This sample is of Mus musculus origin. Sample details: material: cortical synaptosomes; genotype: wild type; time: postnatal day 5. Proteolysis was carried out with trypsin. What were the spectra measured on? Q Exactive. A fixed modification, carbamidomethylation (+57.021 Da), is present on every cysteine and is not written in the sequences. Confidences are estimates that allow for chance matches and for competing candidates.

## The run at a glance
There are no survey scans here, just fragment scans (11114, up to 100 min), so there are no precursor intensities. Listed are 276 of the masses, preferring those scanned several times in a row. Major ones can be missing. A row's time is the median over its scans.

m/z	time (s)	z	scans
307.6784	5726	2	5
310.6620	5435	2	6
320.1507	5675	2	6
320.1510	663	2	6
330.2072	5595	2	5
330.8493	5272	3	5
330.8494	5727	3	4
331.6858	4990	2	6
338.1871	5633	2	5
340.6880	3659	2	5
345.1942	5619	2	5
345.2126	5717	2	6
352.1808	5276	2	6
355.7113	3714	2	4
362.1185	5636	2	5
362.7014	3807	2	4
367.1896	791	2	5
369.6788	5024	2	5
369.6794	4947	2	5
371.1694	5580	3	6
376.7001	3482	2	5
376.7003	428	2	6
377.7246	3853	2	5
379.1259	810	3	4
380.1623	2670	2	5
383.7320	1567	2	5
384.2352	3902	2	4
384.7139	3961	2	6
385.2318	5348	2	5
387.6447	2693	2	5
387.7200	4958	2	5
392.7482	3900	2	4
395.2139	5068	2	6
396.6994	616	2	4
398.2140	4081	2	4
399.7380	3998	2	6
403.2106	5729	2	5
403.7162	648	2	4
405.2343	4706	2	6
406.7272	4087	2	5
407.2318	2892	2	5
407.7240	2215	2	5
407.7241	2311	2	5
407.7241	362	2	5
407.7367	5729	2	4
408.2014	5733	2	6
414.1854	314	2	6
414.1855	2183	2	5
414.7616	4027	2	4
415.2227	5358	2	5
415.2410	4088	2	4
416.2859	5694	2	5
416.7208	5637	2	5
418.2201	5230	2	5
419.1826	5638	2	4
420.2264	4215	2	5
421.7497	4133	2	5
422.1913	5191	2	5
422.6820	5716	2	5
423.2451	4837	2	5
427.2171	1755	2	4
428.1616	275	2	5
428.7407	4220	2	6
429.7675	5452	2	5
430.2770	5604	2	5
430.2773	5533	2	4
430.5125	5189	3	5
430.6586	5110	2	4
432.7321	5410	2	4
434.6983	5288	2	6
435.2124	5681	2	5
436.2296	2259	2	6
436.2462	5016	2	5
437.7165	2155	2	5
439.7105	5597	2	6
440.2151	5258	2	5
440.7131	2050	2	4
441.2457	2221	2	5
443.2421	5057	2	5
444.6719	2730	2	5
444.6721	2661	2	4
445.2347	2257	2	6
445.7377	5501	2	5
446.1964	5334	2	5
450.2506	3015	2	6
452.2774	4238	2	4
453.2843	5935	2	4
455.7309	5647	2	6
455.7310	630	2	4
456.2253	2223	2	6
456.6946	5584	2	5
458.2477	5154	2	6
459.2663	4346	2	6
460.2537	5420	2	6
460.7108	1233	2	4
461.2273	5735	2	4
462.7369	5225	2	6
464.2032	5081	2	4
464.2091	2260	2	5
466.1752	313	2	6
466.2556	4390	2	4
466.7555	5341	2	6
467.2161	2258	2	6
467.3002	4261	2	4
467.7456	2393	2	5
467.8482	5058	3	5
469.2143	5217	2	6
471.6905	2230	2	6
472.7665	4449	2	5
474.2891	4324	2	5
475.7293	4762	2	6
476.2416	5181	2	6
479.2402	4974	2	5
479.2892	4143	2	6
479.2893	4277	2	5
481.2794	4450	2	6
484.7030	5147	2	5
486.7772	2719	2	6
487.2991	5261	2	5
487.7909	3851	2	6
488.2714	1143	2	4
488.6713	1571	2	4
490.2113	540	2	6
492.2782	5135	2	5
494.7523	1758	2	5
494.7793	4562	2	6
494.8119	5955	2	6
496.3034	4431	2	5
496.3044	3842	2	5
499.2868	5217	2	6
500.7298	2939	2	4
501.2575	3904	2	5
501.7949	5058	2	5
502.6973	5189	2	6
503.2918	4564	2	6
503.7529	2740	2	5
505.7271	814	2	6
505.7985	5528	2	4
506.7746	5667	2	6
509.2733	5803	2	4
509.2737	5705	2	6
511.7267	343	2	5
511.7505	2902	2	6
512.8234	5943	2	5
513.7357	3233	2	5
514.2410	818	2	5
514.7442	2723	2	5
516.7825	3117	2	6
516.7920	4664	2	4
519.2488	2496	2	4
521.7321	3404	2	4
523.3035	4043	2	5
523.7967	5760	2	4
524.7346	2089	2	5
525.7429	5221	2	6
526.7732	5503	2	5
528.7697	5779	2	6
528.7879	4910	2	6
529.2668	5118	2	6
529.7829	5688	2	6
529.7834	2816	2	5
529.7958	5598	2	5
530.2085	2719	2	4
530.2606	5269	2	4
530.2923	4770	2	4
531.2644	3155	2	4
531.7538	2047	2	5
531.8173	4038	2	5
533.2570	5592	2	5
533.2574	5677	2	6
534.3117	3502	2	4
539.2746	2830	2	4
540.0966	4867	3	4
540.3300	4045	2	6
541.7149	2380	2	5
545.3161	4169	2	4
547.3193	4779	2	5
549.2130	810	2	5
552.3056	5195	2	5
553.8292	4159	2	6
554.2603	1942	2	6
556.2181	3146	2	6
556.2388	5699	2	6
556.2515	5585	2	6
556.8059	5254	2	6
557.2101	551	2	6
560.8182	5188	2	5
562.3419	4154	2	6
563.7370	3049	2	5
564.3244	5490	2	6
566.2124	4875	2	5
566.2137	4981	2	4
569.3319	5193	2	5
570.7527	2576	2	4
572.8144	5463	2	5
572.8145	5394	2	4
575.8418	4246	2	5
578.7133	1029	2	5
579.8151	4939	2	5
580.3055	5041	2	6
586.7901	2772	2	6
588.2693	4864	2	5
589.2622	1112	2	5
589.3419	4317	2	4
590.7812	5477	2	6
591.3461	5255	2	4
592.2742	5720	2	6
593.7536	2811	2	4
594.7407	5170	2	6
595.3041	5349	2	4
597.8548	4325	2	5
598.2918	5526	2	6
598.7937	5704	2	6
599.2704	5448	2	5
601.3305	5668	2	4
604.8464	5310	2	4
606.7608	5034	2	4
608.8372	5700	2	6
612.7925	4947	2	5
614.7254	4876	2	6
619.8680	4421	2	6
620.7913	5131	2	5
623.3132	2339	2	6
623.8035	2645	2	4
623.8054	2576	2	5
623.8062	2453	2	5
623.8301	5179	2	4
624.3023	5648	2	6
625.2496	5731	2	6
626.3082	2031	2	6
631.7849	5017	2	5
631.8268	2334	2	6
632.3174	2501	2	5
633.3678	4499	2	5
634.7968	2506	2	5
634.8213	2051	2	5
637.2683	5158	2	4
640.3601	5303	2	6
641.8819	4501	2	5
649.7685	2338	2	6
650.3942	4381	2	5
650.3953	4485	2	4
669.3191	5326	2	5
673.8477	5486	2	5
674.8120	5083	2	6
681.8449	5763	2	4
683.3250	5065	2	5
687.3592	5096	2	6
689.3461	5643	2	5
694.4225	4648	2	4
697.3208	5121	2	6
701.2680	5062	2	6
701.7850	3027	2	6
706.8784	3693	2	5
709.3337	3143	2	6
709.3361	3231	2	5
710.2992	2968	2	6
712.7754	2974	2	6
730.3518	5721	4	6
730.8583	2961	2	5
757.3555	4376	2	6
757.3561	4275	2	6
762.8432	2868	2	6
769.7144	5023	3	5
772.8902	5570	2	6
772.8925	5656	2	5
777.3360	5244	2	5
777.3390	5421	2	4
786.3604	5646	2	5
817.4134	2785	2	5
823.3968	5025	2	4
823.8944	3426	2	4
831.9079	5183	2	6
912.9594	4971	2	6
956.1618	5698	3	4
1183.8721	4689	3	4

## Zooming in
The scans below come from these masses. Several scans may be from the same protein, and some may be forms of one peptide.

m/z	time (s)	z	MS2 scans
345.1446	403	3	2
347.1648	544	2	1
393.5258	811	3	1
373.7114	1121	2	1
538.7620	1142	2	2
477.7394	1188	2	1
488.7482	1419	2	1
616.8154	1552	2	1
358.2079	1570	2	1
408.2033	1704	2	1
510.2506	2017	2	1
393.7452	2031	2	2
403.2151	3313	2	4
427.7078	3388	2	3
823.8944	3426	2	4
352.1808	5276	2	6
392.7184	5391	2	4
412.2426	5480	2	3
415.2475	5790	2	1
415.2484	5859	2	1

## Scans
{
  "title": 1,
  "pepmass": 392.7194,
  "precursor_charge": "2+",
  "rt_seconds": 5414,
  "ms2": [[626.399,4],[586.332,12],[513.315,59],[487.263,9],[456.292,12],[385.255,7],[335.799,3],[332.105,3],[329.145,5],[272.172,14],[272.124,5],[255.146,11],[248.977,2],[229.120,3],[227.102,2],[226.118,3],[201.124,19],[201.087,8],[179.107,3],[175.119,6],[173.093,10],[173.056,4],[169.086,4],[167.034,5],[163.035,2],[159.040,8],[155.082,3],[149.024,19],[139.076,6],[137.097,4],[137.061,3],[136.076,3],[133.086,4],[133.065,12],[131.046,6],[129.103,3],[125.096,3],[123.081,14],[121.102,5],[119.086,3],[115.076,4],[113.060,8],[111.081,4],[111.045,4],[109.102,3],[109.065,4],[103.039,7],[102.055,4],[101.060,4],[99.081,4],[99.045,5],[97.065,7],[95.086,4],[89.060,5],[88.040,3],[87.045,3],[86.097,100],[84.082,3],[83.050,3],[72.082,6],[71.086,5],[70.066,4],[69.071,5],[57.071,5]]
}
Annotated peaks:
ion	m/z
y1	175.12
y2	272.17
y3	385.26
y4	456.29
y5	513.32
y6	626.40
b1	159.04
b2	272.12
b3	329.15
y2-NH3	255.15
a1	131.05
immonium P	70.07
immonium L/I	86.10
immonium D	88.04
First choice: (carb)-DIGAIPR
Confidence: 85%
From: Dihydropyrimidinase-related protein 5 (Dpysl5, Q9EQF6)

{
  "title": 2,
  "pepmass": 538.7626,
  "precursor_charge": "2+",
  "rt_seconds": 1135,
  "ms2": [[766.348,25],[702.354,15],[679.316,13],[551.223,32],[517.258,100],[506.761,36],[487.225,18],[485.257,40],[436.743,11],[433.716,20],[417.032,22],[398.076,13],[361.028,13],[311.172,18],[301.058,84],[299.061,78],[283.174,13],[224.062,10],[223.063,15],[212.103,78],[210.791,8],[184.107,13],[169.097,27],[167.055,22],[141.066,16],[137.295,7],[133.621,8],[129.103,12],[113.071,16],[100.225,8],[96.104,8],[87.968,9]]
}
Annotated peaks:
ion	m/z
y5	551.22
y6	679.32
y7	766.35
b1	141.07
b2	212.10
b3	311.17
y5-CH4SO	487.23
y7-CH4SO	702.35
a1	113.07
a2	184.11
a3	283.17
precursor-CH4SO 2+	506.76
First choice: (carb)-PAVSKGDGM(ox)R
Confidence: 85%
From: AP-2 complex subunit alpha-1 (Ap2a1, P17426) (or a close relative)

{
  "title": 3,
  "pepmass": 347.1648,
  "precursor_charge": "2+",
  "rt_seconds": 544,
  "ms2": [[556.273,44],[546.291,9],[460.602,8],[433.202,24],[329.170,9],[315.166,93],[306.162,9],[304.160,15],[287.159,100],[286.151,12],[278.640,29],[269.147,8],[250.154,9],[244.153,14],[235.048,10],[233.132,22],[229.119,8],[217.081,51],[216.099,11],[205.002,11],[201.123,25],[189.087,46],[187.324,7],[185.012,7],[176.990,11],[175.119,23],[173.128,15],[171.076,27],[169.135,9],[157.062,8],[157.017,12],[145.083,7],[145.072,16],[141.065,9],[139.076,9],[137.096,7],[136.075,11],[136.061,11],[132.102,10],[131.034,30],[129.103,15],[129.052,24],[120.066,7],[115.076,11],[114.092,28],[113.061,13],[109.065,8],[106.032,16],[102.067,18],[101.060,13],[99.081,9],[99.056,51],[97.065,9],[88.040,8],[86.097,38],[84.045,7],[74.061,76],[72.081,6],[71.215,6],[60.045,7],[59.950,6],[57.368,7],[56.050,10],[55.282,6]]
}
Annotated peaks: none made
First choice: unknown

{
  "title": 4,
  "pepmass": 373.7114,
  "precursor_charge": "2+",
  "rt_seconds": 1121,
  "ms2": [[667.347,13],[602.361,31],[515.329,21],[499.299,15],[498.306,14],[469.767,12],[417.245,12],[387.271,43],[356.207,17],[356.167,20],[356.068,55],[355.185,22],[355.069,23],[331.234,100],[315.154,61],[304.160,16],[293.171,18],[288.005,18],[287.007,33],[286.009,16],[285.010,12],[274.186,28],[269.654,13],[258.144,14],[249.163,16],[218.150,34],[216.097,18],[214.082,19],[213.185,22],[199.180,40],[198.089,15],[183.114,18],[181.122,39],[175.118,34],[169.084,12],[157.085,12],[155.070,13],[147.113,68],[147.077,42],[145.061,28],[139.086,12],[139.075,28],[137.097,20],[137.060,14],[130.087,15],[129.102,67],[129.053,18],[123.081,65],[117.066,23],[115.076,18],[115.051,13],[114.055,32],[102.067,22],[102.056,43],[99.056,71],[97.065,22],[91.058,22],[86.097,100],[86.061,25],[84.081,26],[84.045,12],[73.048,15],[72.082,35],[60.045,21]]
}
Annotated peaks:
ion	m/z
y1	175.12
y2	274.19
y3	387.27
y4	515.33
y5	602.36
b2	145.06
y4-NH3	498.31
y5-NH3 2+	293.17
b3-H2O	214.08
a2	117.07
immonium S	60.05
immonium V	72.08
immonium Q-NH3	84.05
immonium L/I	86.10
First choice: GSSQLVR
Confidence: 95%
From: Delta-1-pyrroline-5-carboxylate synthase (Aldh18a1, Q9Z110)

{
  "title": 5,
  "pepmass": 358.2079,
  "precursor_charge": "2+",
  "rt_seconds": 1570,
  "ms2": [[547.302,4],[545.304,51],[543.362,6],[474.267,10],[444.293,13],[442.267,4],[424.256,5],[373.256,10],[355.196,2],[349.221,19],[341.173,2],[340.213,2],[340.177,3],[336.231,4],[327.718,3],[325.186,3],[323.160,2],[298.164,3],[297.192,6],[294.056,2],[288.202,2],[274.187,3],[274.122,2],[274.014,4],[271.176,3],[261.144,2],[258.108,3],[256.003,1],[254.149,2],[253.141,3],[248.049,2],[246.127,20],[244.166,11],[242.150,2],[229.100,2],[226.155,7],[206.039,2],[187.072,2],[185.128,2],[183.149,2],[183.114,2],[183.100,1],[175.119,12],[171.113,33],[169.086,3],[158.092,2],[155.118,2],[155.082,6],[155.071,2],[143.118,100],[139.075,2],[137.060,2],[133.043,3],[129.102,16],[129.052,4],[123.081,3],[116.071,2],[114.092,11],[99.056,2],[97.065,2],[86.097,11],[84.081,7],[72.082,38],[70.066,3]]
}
Annotated peaks: none made
First choice: none found

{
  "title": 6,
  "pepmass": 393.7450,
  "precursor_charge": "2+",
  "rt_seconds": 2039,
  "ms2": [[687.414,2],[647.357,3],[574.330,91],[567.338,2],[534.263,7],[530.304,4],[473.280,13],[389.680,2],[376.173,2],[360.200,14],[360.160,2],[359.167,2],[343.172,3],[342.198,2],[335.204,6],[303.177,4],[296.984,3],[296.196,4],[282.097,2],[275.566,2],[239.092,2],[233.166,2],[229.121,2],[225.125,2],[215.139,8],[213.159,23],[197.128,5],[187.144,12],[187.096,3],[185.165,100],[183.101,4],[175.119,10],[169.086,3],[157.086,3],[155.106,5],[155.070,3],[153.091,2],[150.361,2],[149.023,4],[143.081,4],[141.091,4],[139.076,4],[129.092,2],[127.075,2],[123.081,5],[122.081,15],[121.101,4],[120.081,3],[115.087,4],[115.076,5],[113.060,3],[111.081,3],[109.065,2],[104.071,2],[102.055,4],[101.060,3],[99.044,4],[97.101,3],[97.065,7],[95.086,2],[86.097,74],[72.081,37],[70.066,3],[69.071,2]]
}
Annotated peaks:
ion	m/z
y1	175.12
y3	360.20
y4	473.28
y5	574.33
y6	687.41
b2	213.16
y3-NH3	343.17
y6-H2O 2+	335.20
b3-H2O	296.20
a2	185.17
internal-IT-CO	187.14
internal-IT-H2O	197.13
internal-IT	215.14
immonium V	72.08
immonium L/I	86.10
First choice: VITIANR
Confidence: 95%
From: Dihydropyrimidinase-related protein 5 (Dpysl5, Q9EQF6)

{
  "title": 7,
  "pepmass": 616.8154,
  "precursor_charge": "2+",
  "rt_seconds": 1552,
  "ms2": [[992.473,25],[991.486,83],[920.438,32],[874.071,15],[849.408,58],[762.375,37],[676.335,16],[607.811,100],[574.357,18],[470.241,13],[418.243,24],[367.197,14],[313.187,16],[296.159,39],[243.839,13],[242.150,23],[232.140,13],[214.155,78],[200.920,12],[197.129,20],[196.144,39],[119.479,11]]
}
Annotated peaks:
ion	m/z
y2	232.14
y4	418.24
y7	762.38
y8	849.41
y9	920.44
y10	991.49
b2	242.15
b3	313.19
b3-NH3	296.16
b4-NH3	367.20
a2	214.16
precursor-H2O 2+	607.81
First choice: QIAASSQESVGR
Confidence: 99%
From: Delta-1-pyrroline-5-carboxylate synthase (Aldh18a1, Q9Z110)

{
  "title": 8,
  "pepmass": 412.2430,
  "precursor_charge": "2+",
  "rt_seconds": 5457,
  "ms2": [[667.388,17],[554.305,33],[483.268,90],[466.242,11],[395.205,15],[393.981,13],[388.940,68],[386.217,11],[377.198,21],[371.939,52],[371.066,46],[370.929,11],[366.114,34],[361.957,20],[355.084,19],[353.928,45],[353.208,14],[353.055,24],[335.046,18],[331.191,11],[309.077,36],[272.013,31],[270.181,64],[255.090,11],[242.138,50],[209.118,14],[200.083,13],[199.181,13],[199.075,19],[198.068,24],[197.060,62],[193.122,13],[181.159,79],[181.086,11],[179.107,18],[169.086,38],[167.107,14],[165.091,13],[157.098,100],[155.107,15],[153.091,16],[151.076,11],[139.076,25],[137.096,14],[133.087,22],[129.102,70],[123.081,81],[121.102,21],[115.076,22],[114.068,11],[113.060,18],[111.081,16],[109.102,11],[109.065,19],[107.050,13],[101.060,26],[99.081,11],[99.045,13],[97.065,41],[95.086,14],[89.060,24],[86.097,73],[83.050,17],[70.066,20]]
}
Annotated peaks:
ion	m/z
y4	386.22
y5	483.27
y5 2+	242.14
y6	554.31
y7	667.39
b1	157.10
b2	270.18
y5-NH3	466.24
a1	129.10
immonium P	70.07
immonium L/I	86.10
First choice: (carb)-ILAPPGGR
Confidence: 90%
From: Dihydropyrimidinase-related protein 5 (Dpysl5, Q9EQF6)

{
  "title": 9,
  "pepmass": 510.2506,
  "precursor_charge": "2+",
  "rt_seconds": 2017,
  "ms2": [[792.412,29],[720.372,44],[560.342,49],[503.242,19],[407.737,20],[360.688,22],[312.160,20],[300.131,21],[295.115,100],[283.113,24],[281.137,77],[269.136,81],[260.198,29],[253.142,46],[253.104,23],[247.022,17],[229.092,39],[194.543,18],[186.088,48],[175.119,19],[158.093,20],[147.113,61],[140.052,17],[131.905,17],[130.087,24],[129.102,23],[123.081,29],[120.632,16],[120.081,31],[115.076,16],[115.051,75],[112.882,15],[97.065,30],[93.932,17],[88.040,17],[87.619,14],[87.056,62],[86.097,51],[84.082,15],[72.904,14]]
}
Annotated peaks:
ion	m/z
y1	147.11
y2	260.20
y5	560.34
y6	720.37
y6 2+	360.69
b1	115.05
b2	229.09
b3	300.13
y1-H2O	129.10
y1-NH3	130.09
a1	87.06
immonium K-NH3	84.08
immonium L/I	86.10
First choice: (carb)-ANACNSVIK
Confidence: 85%
From: Sarcoplasmic/endoplasmic reticulum calcium ATPase 2 (Atp2a2, O55143)

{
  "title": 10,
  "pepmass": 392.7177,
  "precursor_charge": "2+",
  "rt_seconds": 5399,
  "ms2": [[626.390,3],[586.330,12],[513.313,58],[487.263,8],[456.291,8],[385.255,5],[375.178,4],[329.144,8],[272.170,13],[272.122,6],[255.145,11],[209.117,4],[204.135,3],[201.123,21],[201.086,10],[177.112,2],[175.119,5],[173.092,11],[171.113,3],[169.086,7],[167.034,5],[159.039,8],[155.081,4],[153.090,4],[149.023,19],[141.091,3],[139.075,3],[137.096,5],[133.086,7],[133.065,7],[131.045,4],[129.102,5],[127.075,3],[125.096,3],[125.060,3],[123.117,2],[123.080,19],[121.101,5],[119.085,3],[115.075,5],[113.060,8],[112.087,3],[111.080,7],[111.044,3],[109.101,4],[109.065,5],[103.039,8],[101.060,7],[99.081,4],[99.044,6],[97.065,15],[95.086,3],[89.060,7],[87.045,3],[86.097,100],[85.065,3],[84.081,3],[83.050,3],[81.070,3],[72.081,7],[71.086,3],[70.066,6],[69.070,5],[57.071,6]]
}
The same precursor as scan 1 and at about the same time. Recurring here: scan 1's b2, b3, y1, y2, y3, y4, y5 and y6.
Annotated peaks:
ion	m/z
y1	175.12
y2	272.17
y3	385.26
y4	456.29
y5	513.31
y6	626.39
b1	159.04
b2	272.12
b3	329.14
y2-NH3	255.15
a1	131.05
internal-IG	171.11
immonium P	70.07
immonium L/I	86.10
immonium R-NH3	112.09
First choice: (carb)-DIGAIPR
Confidence: 85%
From: Dihydropyrimidinase-related protein 5 (Dpysl5, Q9EQF6)

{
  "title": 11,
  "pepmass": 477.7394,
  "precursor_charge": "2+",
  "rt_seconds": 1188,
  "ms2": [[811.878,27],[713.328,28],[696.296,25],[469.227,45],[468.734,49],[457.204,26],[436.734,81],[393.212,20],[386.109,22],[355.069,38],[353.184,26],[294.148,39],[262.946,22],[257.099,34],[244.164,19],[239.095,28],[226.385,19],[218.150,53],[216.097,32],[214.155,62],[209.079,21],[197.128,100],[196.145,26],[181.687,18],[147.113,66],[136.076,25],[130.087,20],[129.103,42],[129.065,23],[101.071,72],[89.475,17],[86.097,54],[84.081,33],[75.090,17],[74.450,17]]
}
Annotated peaks:
ion	m/z
y1	147.11
y2	294.15
y3	457.20
y5	713.33
y1-H2O	129.10
y1-NH3	130.09
y3-CH4SO	393.21
y5-NH3	696.30
b3-NH3	353.18
a1	101.07
a2	214.16
precursor-H2O 2+	468.73
precursor-NH3 2+	469.23
immonium K-NH3	84.08
immonium L/I	86.10
immonium Y	136.08
First choice: QIQQYM(ox)K
Confidence: 80%
From: Heat shock 70 kDa protein 4 (Hspa4, Q61316), if the peptide is right

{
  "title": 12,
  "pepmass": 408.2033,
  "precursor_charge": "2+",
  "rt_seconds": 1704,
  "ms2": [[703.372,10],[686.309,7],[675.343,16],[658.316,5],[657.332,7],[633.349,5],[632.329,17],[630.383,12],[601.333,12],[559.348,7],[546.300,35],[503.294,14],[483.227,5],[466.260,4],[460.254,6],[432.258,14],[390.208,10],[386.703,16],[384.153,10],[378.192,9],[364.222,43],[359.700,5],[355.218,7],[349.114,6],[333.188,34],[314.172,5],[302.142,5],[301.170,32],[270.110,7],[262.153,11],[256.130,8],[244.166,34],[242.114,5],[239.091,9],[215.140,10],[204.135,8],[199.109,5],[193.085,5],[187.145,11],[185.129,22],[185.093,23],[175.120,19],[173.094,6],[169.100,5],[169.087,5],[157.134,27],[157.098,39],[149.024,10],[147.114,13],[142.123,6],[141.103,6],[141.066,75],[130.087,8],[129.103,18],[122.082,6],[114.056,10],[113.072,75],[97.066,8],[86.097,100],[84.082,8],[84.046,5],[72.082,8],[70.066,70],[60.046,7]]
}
Annotated peaks:
ion	m/z
y1	175.12
y2	262.15
y3	333.19
y4	432.26
y5	546.30
y6	675.34
b1	141.07
b2	270.11
b3	384.15
b4	483.23
y6-H2O	657.33
y6-NH3	658.32
a1	113.07
a2	242.11
immonium S	60.05
immonium P	70.07
immonium V	72.08
immonium E-H2O	84.05
First choice: (carb)-PENVASR
Confidence: 85%
From: T-complex protein 1 subunit delta (Cct4, P80315)

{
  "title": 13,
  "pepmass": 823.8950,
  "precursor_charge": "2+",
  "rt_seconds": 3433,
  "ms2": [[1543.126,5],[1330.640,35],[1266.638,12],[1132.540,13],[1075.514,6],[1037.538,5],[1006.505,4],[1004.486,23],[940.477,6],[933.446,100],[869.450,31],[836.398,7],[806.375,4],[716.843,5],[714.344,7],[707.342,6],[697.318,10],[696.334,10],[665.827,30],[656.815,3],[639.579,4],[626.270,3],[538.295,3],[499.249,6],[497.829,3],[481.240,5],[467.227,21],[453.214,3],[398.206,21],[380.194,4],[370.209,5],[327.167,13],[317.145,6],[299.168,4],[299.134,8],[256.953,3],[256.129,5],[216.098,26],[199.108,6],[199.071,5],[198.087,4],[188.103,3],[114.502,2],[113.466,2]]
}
Annotated peaks:
ion	m/z
y8	836.40
y9	933.45
y9 2+	467.23
y10	1004.49
y11	1075.51
y12	1132.54
y14	1330.64
y14 2+	665.83
b2	216.10
b3	317.15
b8	714.34
y9-CH4SO	869.45
y14-CH4SO	1266.64
y14-H2O 2+	656.82
y15-H2O 2+	707.34
b2-H2O	198.09
b2-NH3	199.07
b3-H2O	299.13
b8-H2O	696.33
b8-NH3	697.32
a2	188.10
internal-TP	199.11
internal-PTG	256.13
internal-PTGA	327.17
internal-PTGAA	398.21
First choice: NTTPTGAAPPAGM(ox)TSTR
Confidence: 90%
From: Microtubule-associated protein 4 (Map4, P27546)

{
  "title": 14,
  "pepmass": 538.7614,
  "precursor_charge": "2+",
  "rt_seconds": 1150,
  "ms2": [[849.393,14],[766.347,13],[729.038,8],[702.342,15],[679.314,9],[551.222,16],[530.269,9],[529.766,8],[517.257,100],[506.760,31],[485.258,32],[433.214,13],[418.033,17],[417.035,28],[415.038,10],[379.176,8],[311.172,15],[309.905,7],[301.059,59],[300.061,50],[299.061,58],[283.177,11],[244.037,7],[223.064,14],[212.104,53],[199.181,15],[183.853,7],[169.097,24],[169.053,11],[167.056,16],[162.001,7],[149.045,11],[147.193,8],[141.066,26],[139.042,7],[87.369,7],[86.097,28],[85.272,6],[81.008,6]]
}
The same precursor as scan 2 and at about the same time. Shared peaks include that scan's b1, b2, b3, y5, y6 and y7.
Annotated peaks:
ion	m/z
y3	379.18
y5	551.22
y6	679.31
y7	766.35
y8 2+	433.21
b1	141.07
b2	212.10
b3	311.17
a3	283.18
precursor-CH4SO 2+	506.76
First choice: (carb)-PAVSKGDGM(ox)R
Confidence: 85%
From: AP-2 complex subunit alpha-1 (Ap2a1, P17426) (or a close relative)

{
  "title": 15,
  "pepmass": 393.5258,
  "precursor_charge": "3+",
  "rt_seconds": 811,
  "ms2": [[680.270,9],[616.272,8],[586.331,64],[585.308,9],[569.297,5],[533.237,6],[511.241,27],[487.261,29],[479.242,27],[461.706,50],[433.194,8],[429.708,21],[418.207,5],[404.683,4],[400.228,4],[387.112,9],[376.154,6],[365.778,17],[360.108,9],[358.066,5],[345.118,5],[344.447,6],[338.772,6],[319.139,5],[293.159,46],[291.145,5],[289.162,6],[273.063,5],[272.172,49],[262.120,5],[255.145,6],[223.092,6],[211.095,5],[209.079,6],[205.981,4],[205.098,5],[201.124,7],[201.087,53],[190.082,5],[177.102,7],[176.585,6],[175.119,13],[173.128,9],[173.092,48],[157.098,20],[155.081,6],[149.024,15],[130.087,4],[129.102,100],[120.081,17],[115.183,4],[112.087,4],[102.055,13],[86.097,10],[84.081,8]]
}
Annotated peaks:
ion	m/z
y1	175.12
y2	289.16
y3	418.21
y4	533.24
y5	680.27
y6 2+	404.68
y7 2+	433.19
y8 2+	461.71
y9 2+	511.24
b2	157.10
y5-CH4SO	616.27
y8-CH4SO 2+	429.71
y9-CH4SO 2+	479.24
a2	129.10
immonium K-NH3	84.08
immonium E	102.06
immonium R-NH3	112.09
First choice: GVVGGKM(ox)DENR selected as M+1
Confidence: 99%
From: Dihydropyrimidinase-related protein 5 (Dpysl5, Q9EQF6)

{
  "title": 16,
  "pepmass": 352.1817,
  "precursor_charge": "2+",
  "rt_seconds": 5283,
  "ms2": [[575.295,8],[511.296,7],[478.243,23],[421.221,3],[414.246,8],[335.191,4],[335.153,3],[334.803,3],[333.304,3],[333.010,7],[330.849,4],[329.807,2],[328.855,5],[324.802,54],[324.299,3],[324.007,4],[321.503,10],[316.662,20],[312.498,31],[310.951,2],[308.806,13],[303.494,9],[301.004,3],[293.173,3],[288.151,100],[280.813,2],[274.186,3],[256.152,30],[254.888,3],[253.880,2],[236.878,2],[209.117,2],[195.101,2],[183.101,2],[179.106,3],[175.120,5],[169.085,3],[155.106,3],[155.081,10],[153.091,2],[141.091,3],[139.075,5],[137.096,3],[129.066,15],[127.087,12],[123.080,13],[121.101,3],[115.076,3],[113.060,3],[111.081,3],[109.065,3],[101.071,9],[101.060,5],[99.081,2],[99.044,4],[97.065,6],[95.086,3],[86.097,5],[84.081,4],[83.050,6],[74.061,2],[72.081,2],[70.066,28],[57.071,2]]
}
Annotated peaks:
ion	m/z
y1	175.12
y2	274.19
y3	421.22
y4	478.24
y5	575.30
y5 2+	288.15
y6 2+	316.66
b2	129.07
y4-CH4SO	414.25
y5-CH4SO	511.30
y5-CH4SO 2+	256.15
a2	101.07
immonium P	70.07
immonium V	72.08
First choice: AGPGM(ox)VR
Confidence: 99%
From: Microtubule-associated protein RP/EB family member 1 (Mapre1, Q61166)

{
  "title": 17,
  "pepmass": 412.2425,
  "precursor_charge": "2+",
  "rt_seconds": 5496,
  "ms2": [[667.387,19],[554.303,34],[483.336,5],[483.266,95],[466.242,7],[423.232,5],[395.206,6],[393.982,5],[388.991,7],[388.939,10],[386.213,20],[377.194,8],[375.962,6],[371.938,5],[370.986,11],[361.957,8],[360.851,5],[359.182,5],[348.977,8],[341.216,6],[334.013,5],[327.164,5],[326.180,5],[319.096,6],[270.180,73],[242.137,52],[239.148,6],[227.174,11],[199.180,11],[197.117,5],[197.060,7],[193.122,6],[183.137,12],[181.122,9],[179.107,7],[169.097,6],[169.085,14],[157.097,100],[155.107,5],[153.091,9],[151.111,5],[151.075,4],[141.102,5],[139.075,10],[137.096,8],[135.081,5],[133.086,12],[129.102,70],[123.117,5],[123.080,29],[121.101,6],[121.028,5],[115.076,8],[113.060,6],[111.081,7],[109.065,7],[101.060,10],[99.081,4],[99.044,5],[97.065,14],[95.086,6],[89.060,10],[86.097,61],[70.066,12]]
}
The same precursor as scan 8. Recurring here: that scan's b1, b2, y4, y5, y5 2+, y6 and y7.
Annotated peaks:
ion	m/z
y4	386.21
y5	483.27
y5 2+	242.14
y6	554.30
y7	667.39
b1	157.10
b2	270.18
b3	341.22
y5-NH3	466.24
a1	129.10
internal-AP-CO	141.10
internal-AP	169.10
immonium P	70.07
immonium L/I	86.10
First choice: (carb)-ILAPPGGR
Confidence: 90%
From: Dihydropyrimidinase-related protein 5 (Dpysl5, Q9EQF6)

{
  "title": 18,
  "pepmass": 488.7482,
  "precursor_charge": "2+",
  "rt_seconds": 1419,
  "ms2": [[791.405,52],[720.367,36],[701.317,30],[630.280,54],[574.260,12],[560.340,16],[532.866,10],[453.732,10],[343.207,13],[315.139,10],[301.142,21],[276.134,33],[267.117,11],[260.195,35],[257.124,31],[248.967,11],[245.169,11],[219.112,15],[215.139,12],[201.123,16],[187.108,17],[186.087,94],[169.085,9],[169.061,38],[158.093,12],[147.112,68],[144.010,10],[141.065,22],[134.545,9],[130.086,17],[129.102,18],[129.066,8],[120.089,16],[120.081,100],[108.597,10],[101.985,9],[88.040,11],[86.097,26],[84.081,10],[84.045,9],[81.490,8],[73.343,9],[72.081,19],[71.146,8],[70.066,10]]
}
Compared with scan 9, this peptide measures about 43.00 Da lighter. Shared peaks include that scan's y1, y2, y5 and y6. Shifted by that mass: scan 9's b2 to 186.09, b3 to 257.12.
Annotated peaks:
ion	m/z
y1	147.11
y2	260.20
y5	560.34
y6	720.37
y7	791.41
b2	186.09
b3	257.12
y1-H2O	129.10
y1-NH3	130.09
y4-NH3 2+	215.14
b2-NH3	169.06
a2	158.09
internal-SV	187.11
immonium V	72.08
immonium K-NH3	84.08
immonium L/I	86.10
First choice: ANACNSVIK
Confidence: 99%
From: Sarcoplasmic/endoplasmic reticulum calcium ATPase 2 (Atp2a2, O55143)

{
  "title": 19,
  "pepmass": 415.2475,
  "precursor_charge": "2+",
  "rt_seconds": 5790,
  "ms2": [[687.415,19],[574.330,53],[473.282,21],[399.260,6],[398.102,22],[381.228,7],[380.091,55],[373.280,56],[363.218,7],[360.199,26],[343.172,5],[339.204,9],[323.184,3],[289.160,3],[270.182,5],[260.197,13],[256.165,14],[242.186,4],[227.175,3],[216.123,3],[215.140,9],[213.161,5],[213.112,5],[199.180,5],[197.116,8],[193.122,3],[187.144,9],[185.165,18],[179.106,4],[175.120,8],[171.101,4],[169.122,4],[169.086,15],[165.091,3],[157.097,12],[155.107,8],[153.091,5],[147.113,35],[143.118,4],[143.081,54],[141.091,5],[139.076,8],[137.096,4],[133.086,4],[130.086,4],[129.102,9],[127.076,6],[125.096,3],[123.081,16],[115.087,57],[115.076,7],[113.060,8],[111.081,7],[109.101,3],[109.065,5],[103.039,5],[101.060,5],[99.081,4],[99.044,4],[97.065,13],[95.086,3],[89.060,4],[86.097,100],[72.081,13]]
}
Relative to scan 6, this peptide measures about 43.00 Da heavier. Recurring here: scan 6's y1, y3, y4, y5 and y6. Moved by the same mass: that scan's b2 to 256.17.
Annotated peaks:
ion	m/z
y1	175.12
y2	289.16
y3	360.20
y4	473.28
y5	574.33
y6	687.42
b1	143.08
b2	256.17
y3-NH3	343.17
b3-H2O	339.20
a1	115.09
internal-IT-CO	187.14
internal-IT	215.14
internal-ITIA	399.26
immonium V	72.08
immonium L/I	86.10
First choice: (carb)-VITIANR
Confidence: 85%
From: Dihydropyrimidinase-related protein 5 (Dpysl5, Q9EQF6)

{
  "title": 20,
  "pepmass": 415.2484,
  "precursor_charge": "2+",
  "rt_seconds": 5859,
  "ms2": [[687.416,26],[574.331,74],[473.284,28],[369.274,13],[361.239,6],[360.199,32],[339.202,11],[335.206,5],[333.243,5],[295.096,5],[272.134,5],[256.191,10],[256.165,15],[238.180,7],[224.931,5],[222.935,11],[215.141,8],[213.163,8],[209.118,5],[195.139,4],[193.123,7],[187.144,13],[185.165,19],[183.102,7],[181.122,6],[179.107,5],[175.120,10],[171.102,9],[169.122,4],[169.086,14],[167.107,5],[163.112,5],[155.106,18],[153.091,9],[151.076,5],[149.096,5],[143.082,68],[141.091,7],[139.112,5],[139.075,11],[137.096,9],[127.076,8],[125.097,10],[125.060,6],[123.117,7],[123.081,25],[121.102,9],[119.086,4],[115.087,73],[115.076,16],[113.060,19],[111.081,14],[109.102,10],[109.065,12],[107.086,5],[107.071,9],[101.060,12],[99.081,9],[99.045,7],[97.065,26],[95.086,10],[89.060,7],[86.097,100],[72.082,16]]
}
Same precursor as scan 19. Recurring here: scan 19's b1, b2, y1, y3, y4, y5 and y6.
Annotated peaks:
ion	m/z
y1	175.12
y3	360.20
y4	473.28
y5	574.33
y6	687.42
b1	143.08
b2	256.17
y2-NH3	272.13
y6-H2O 2+	335.21
b3-H2O	339.20
a1	115.09
internal-IT-CO	187.14
internal-IT	215.14
immonium V	72.08
immonium L/I	86.10
First choice: (carb)-VITIANR
Confidence: 85%
From: Dihydropyrimidinase-related protein 5 (Dpysl5, Q9EQF6)

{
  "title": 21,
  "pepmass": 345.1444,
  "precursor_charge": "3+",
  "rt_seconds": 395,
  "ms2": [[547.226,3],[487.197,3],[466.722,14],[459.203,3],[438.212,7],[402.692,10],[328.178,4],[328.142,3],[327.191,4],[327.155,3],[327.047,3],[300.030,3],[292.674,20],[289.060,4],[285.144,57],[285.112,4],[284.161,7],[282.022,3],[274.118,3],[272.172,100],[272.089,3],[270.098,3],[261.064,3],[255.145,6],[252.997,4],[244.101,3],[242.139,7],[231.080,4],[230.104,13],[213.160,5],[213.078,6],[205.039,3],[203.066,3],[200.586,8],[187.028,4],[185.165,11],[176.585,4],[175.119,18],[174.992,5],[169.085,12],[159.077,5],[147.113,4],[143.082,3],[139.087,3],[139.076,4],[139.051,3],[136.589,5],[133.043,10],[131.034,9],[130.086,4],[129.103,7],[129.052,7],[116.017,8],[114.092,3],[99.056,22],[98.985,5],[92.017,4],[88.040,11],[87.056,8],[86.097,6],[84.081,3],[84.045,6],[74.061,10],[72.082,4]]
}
Annotated peaks:
ion	m/z
y1	175.12
y4	547.23
y4 2+	274.12
b5	487.20
a5	459.20
immonium D	88.04
immonium C(cam)	133.04
First choice: APCASCPDR
Confidence: 45%
Competing matches: APCASCDPR (prob. 25%)
Two adjacent residues could be the other way round.
From: Cysteine-rich secretory protein 3 (Crisp3, Q03402), if the peptide is right

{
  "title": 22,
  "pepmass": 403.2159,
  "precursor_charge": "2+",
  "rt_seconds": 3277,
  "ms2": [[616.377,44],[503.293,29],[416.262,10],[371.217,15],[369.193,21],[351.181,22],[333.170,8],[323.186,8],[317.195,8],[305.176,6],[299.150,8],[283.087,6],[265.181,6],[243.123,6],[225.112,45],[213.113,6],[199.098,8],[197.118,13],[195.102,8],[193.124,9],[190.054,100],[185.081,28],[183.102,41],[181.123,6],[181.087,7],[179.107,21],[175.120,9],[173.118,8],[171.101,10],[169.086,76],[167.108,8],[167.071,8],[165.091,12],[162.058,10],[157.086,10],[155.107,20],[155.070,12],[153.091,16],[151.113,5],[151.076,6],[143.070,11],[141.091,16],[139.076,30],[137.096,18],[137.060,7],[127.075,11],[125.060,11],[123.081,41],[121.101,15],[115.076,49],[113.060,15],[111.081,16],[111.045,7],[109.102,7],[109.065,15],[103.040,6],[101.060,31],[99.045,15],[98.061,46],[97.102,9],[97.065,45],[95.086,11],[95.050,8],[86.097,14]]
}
Annotated peaks:
ion	m/z
y1	175.12
y3	317.20
y4	416.26
y5	503.29
y6	616.38
b1	190.05
a1	162.06
precursor-CH4SO 2+	371.22
immonium L/I	86.10
First choice: (ac)-M(ox)LSVAAR
Confidence: 99%
From: Cytochrome b-c1 complex subunit Rieske, mitochondrial (Uqcrfs1, Q9CR68)

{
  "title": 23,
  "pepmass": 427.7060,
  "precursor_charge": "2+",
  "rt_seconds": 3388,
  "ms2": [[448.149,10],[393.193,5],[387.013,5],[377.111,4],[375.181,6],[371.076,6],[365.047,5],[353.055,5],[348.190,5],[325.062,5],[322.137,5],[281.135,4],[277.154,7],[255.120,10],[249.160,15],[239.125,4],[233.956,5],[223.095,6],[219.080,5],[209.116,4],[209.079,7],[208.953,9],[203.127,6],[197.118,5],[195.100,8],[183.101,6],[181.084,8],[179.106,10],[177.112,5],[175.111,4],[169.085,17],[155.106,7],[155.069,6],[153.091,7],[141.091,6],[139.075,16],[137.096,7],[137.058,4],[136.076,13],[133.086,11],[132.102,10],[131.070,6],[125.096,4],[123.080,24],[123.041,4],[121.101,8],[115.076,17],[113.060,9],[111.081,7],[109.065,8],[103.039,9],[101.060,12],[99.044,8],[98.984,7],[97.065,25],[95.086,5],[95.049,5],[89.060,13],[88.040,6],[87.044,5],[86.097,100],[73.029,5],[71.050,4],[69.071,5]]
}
Annotated peaks:
ion	m/z
y1	132.10
b2	277.15
b3	348.19
a2	249.16
immonium L/I	86.10
immonium Y	136.08
First choice: LYAM(ox)NNI
Confidence: 80%
From: Ubiquitin-conjugating enzyme E2 N (Ube2n, P61089), if the peptide is right

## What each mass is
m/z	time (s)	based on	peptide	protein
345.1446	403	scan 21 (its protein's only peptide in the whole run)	APCASCPDR (only a guess)	Crisp3, if the peptide is right (rests on one peptide)
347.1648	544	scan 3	not assigned	-
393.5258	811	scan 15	GVVGGKM(ox)DENR selected as M+1	Dpysl5
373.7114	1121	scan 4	GSSQLVR	Aldh18a1
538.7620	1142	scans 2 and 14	(carb)-PAVSKGDGM(ox)R	Ap2a1 (or a close relative)
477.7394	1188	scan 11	QIQQYM(ox)K (uncertain)	Hspa4, if the peptide is right
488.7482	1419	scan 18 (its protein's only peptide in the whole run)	ANACNSVIK	Atp2a2 (rests on one peptide)
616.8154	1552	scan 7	QIAASSQESVGR	Aldh18a1
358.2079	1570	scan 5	not assigned	-
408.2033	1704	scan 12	(carb)-PENVASR	Cct4
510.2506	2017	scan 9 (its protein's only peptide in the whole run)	(carb)-ANACNSVIK	Atp2a2 (rests on one peptide)
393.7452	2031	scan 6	VITIANR	Dpysl5
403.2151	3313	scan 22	(ac)-M(ox)LSVAAR	Uqcrfs1
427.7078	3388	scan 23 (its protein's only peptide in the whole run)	LYAM(ox)NNI (uncertain)	Ube2n, if the peptide is right (rests on one peptide)
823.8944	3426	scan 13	NTTPTGAAPPAGM(ox)TSTR	Map4
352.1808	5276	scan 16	AGPGM(ox)VR	Mapre1
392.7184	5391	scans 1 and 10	(carb)-DIGAIPR	Dpysl5
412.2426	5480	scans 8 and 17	(carb)-ILAPPGGR	Dpysl5
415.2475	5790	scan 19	(carb)-VITIANR	Dpysl5
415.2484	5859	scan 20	(carb)-VITIANR	Dpysl5

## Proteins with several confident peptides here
- Scans 1, 6, 8, 10, 15, 17, 19 and 20: 4 peptides of Dihydropyrimidinase-related protein 5 (Dpysl5, Q9EQF6). These scans cover residues 183-189, 232-238, 362-372 and 552-559 of its 564 residues.
- Scans 4 and 7: 2 peptides of Delta-1-pyrroline-5-carboxylate synthase (Aldh18a1, Q9Z110). These scans cover residues 442-453 and 559-565 of its 795 residues.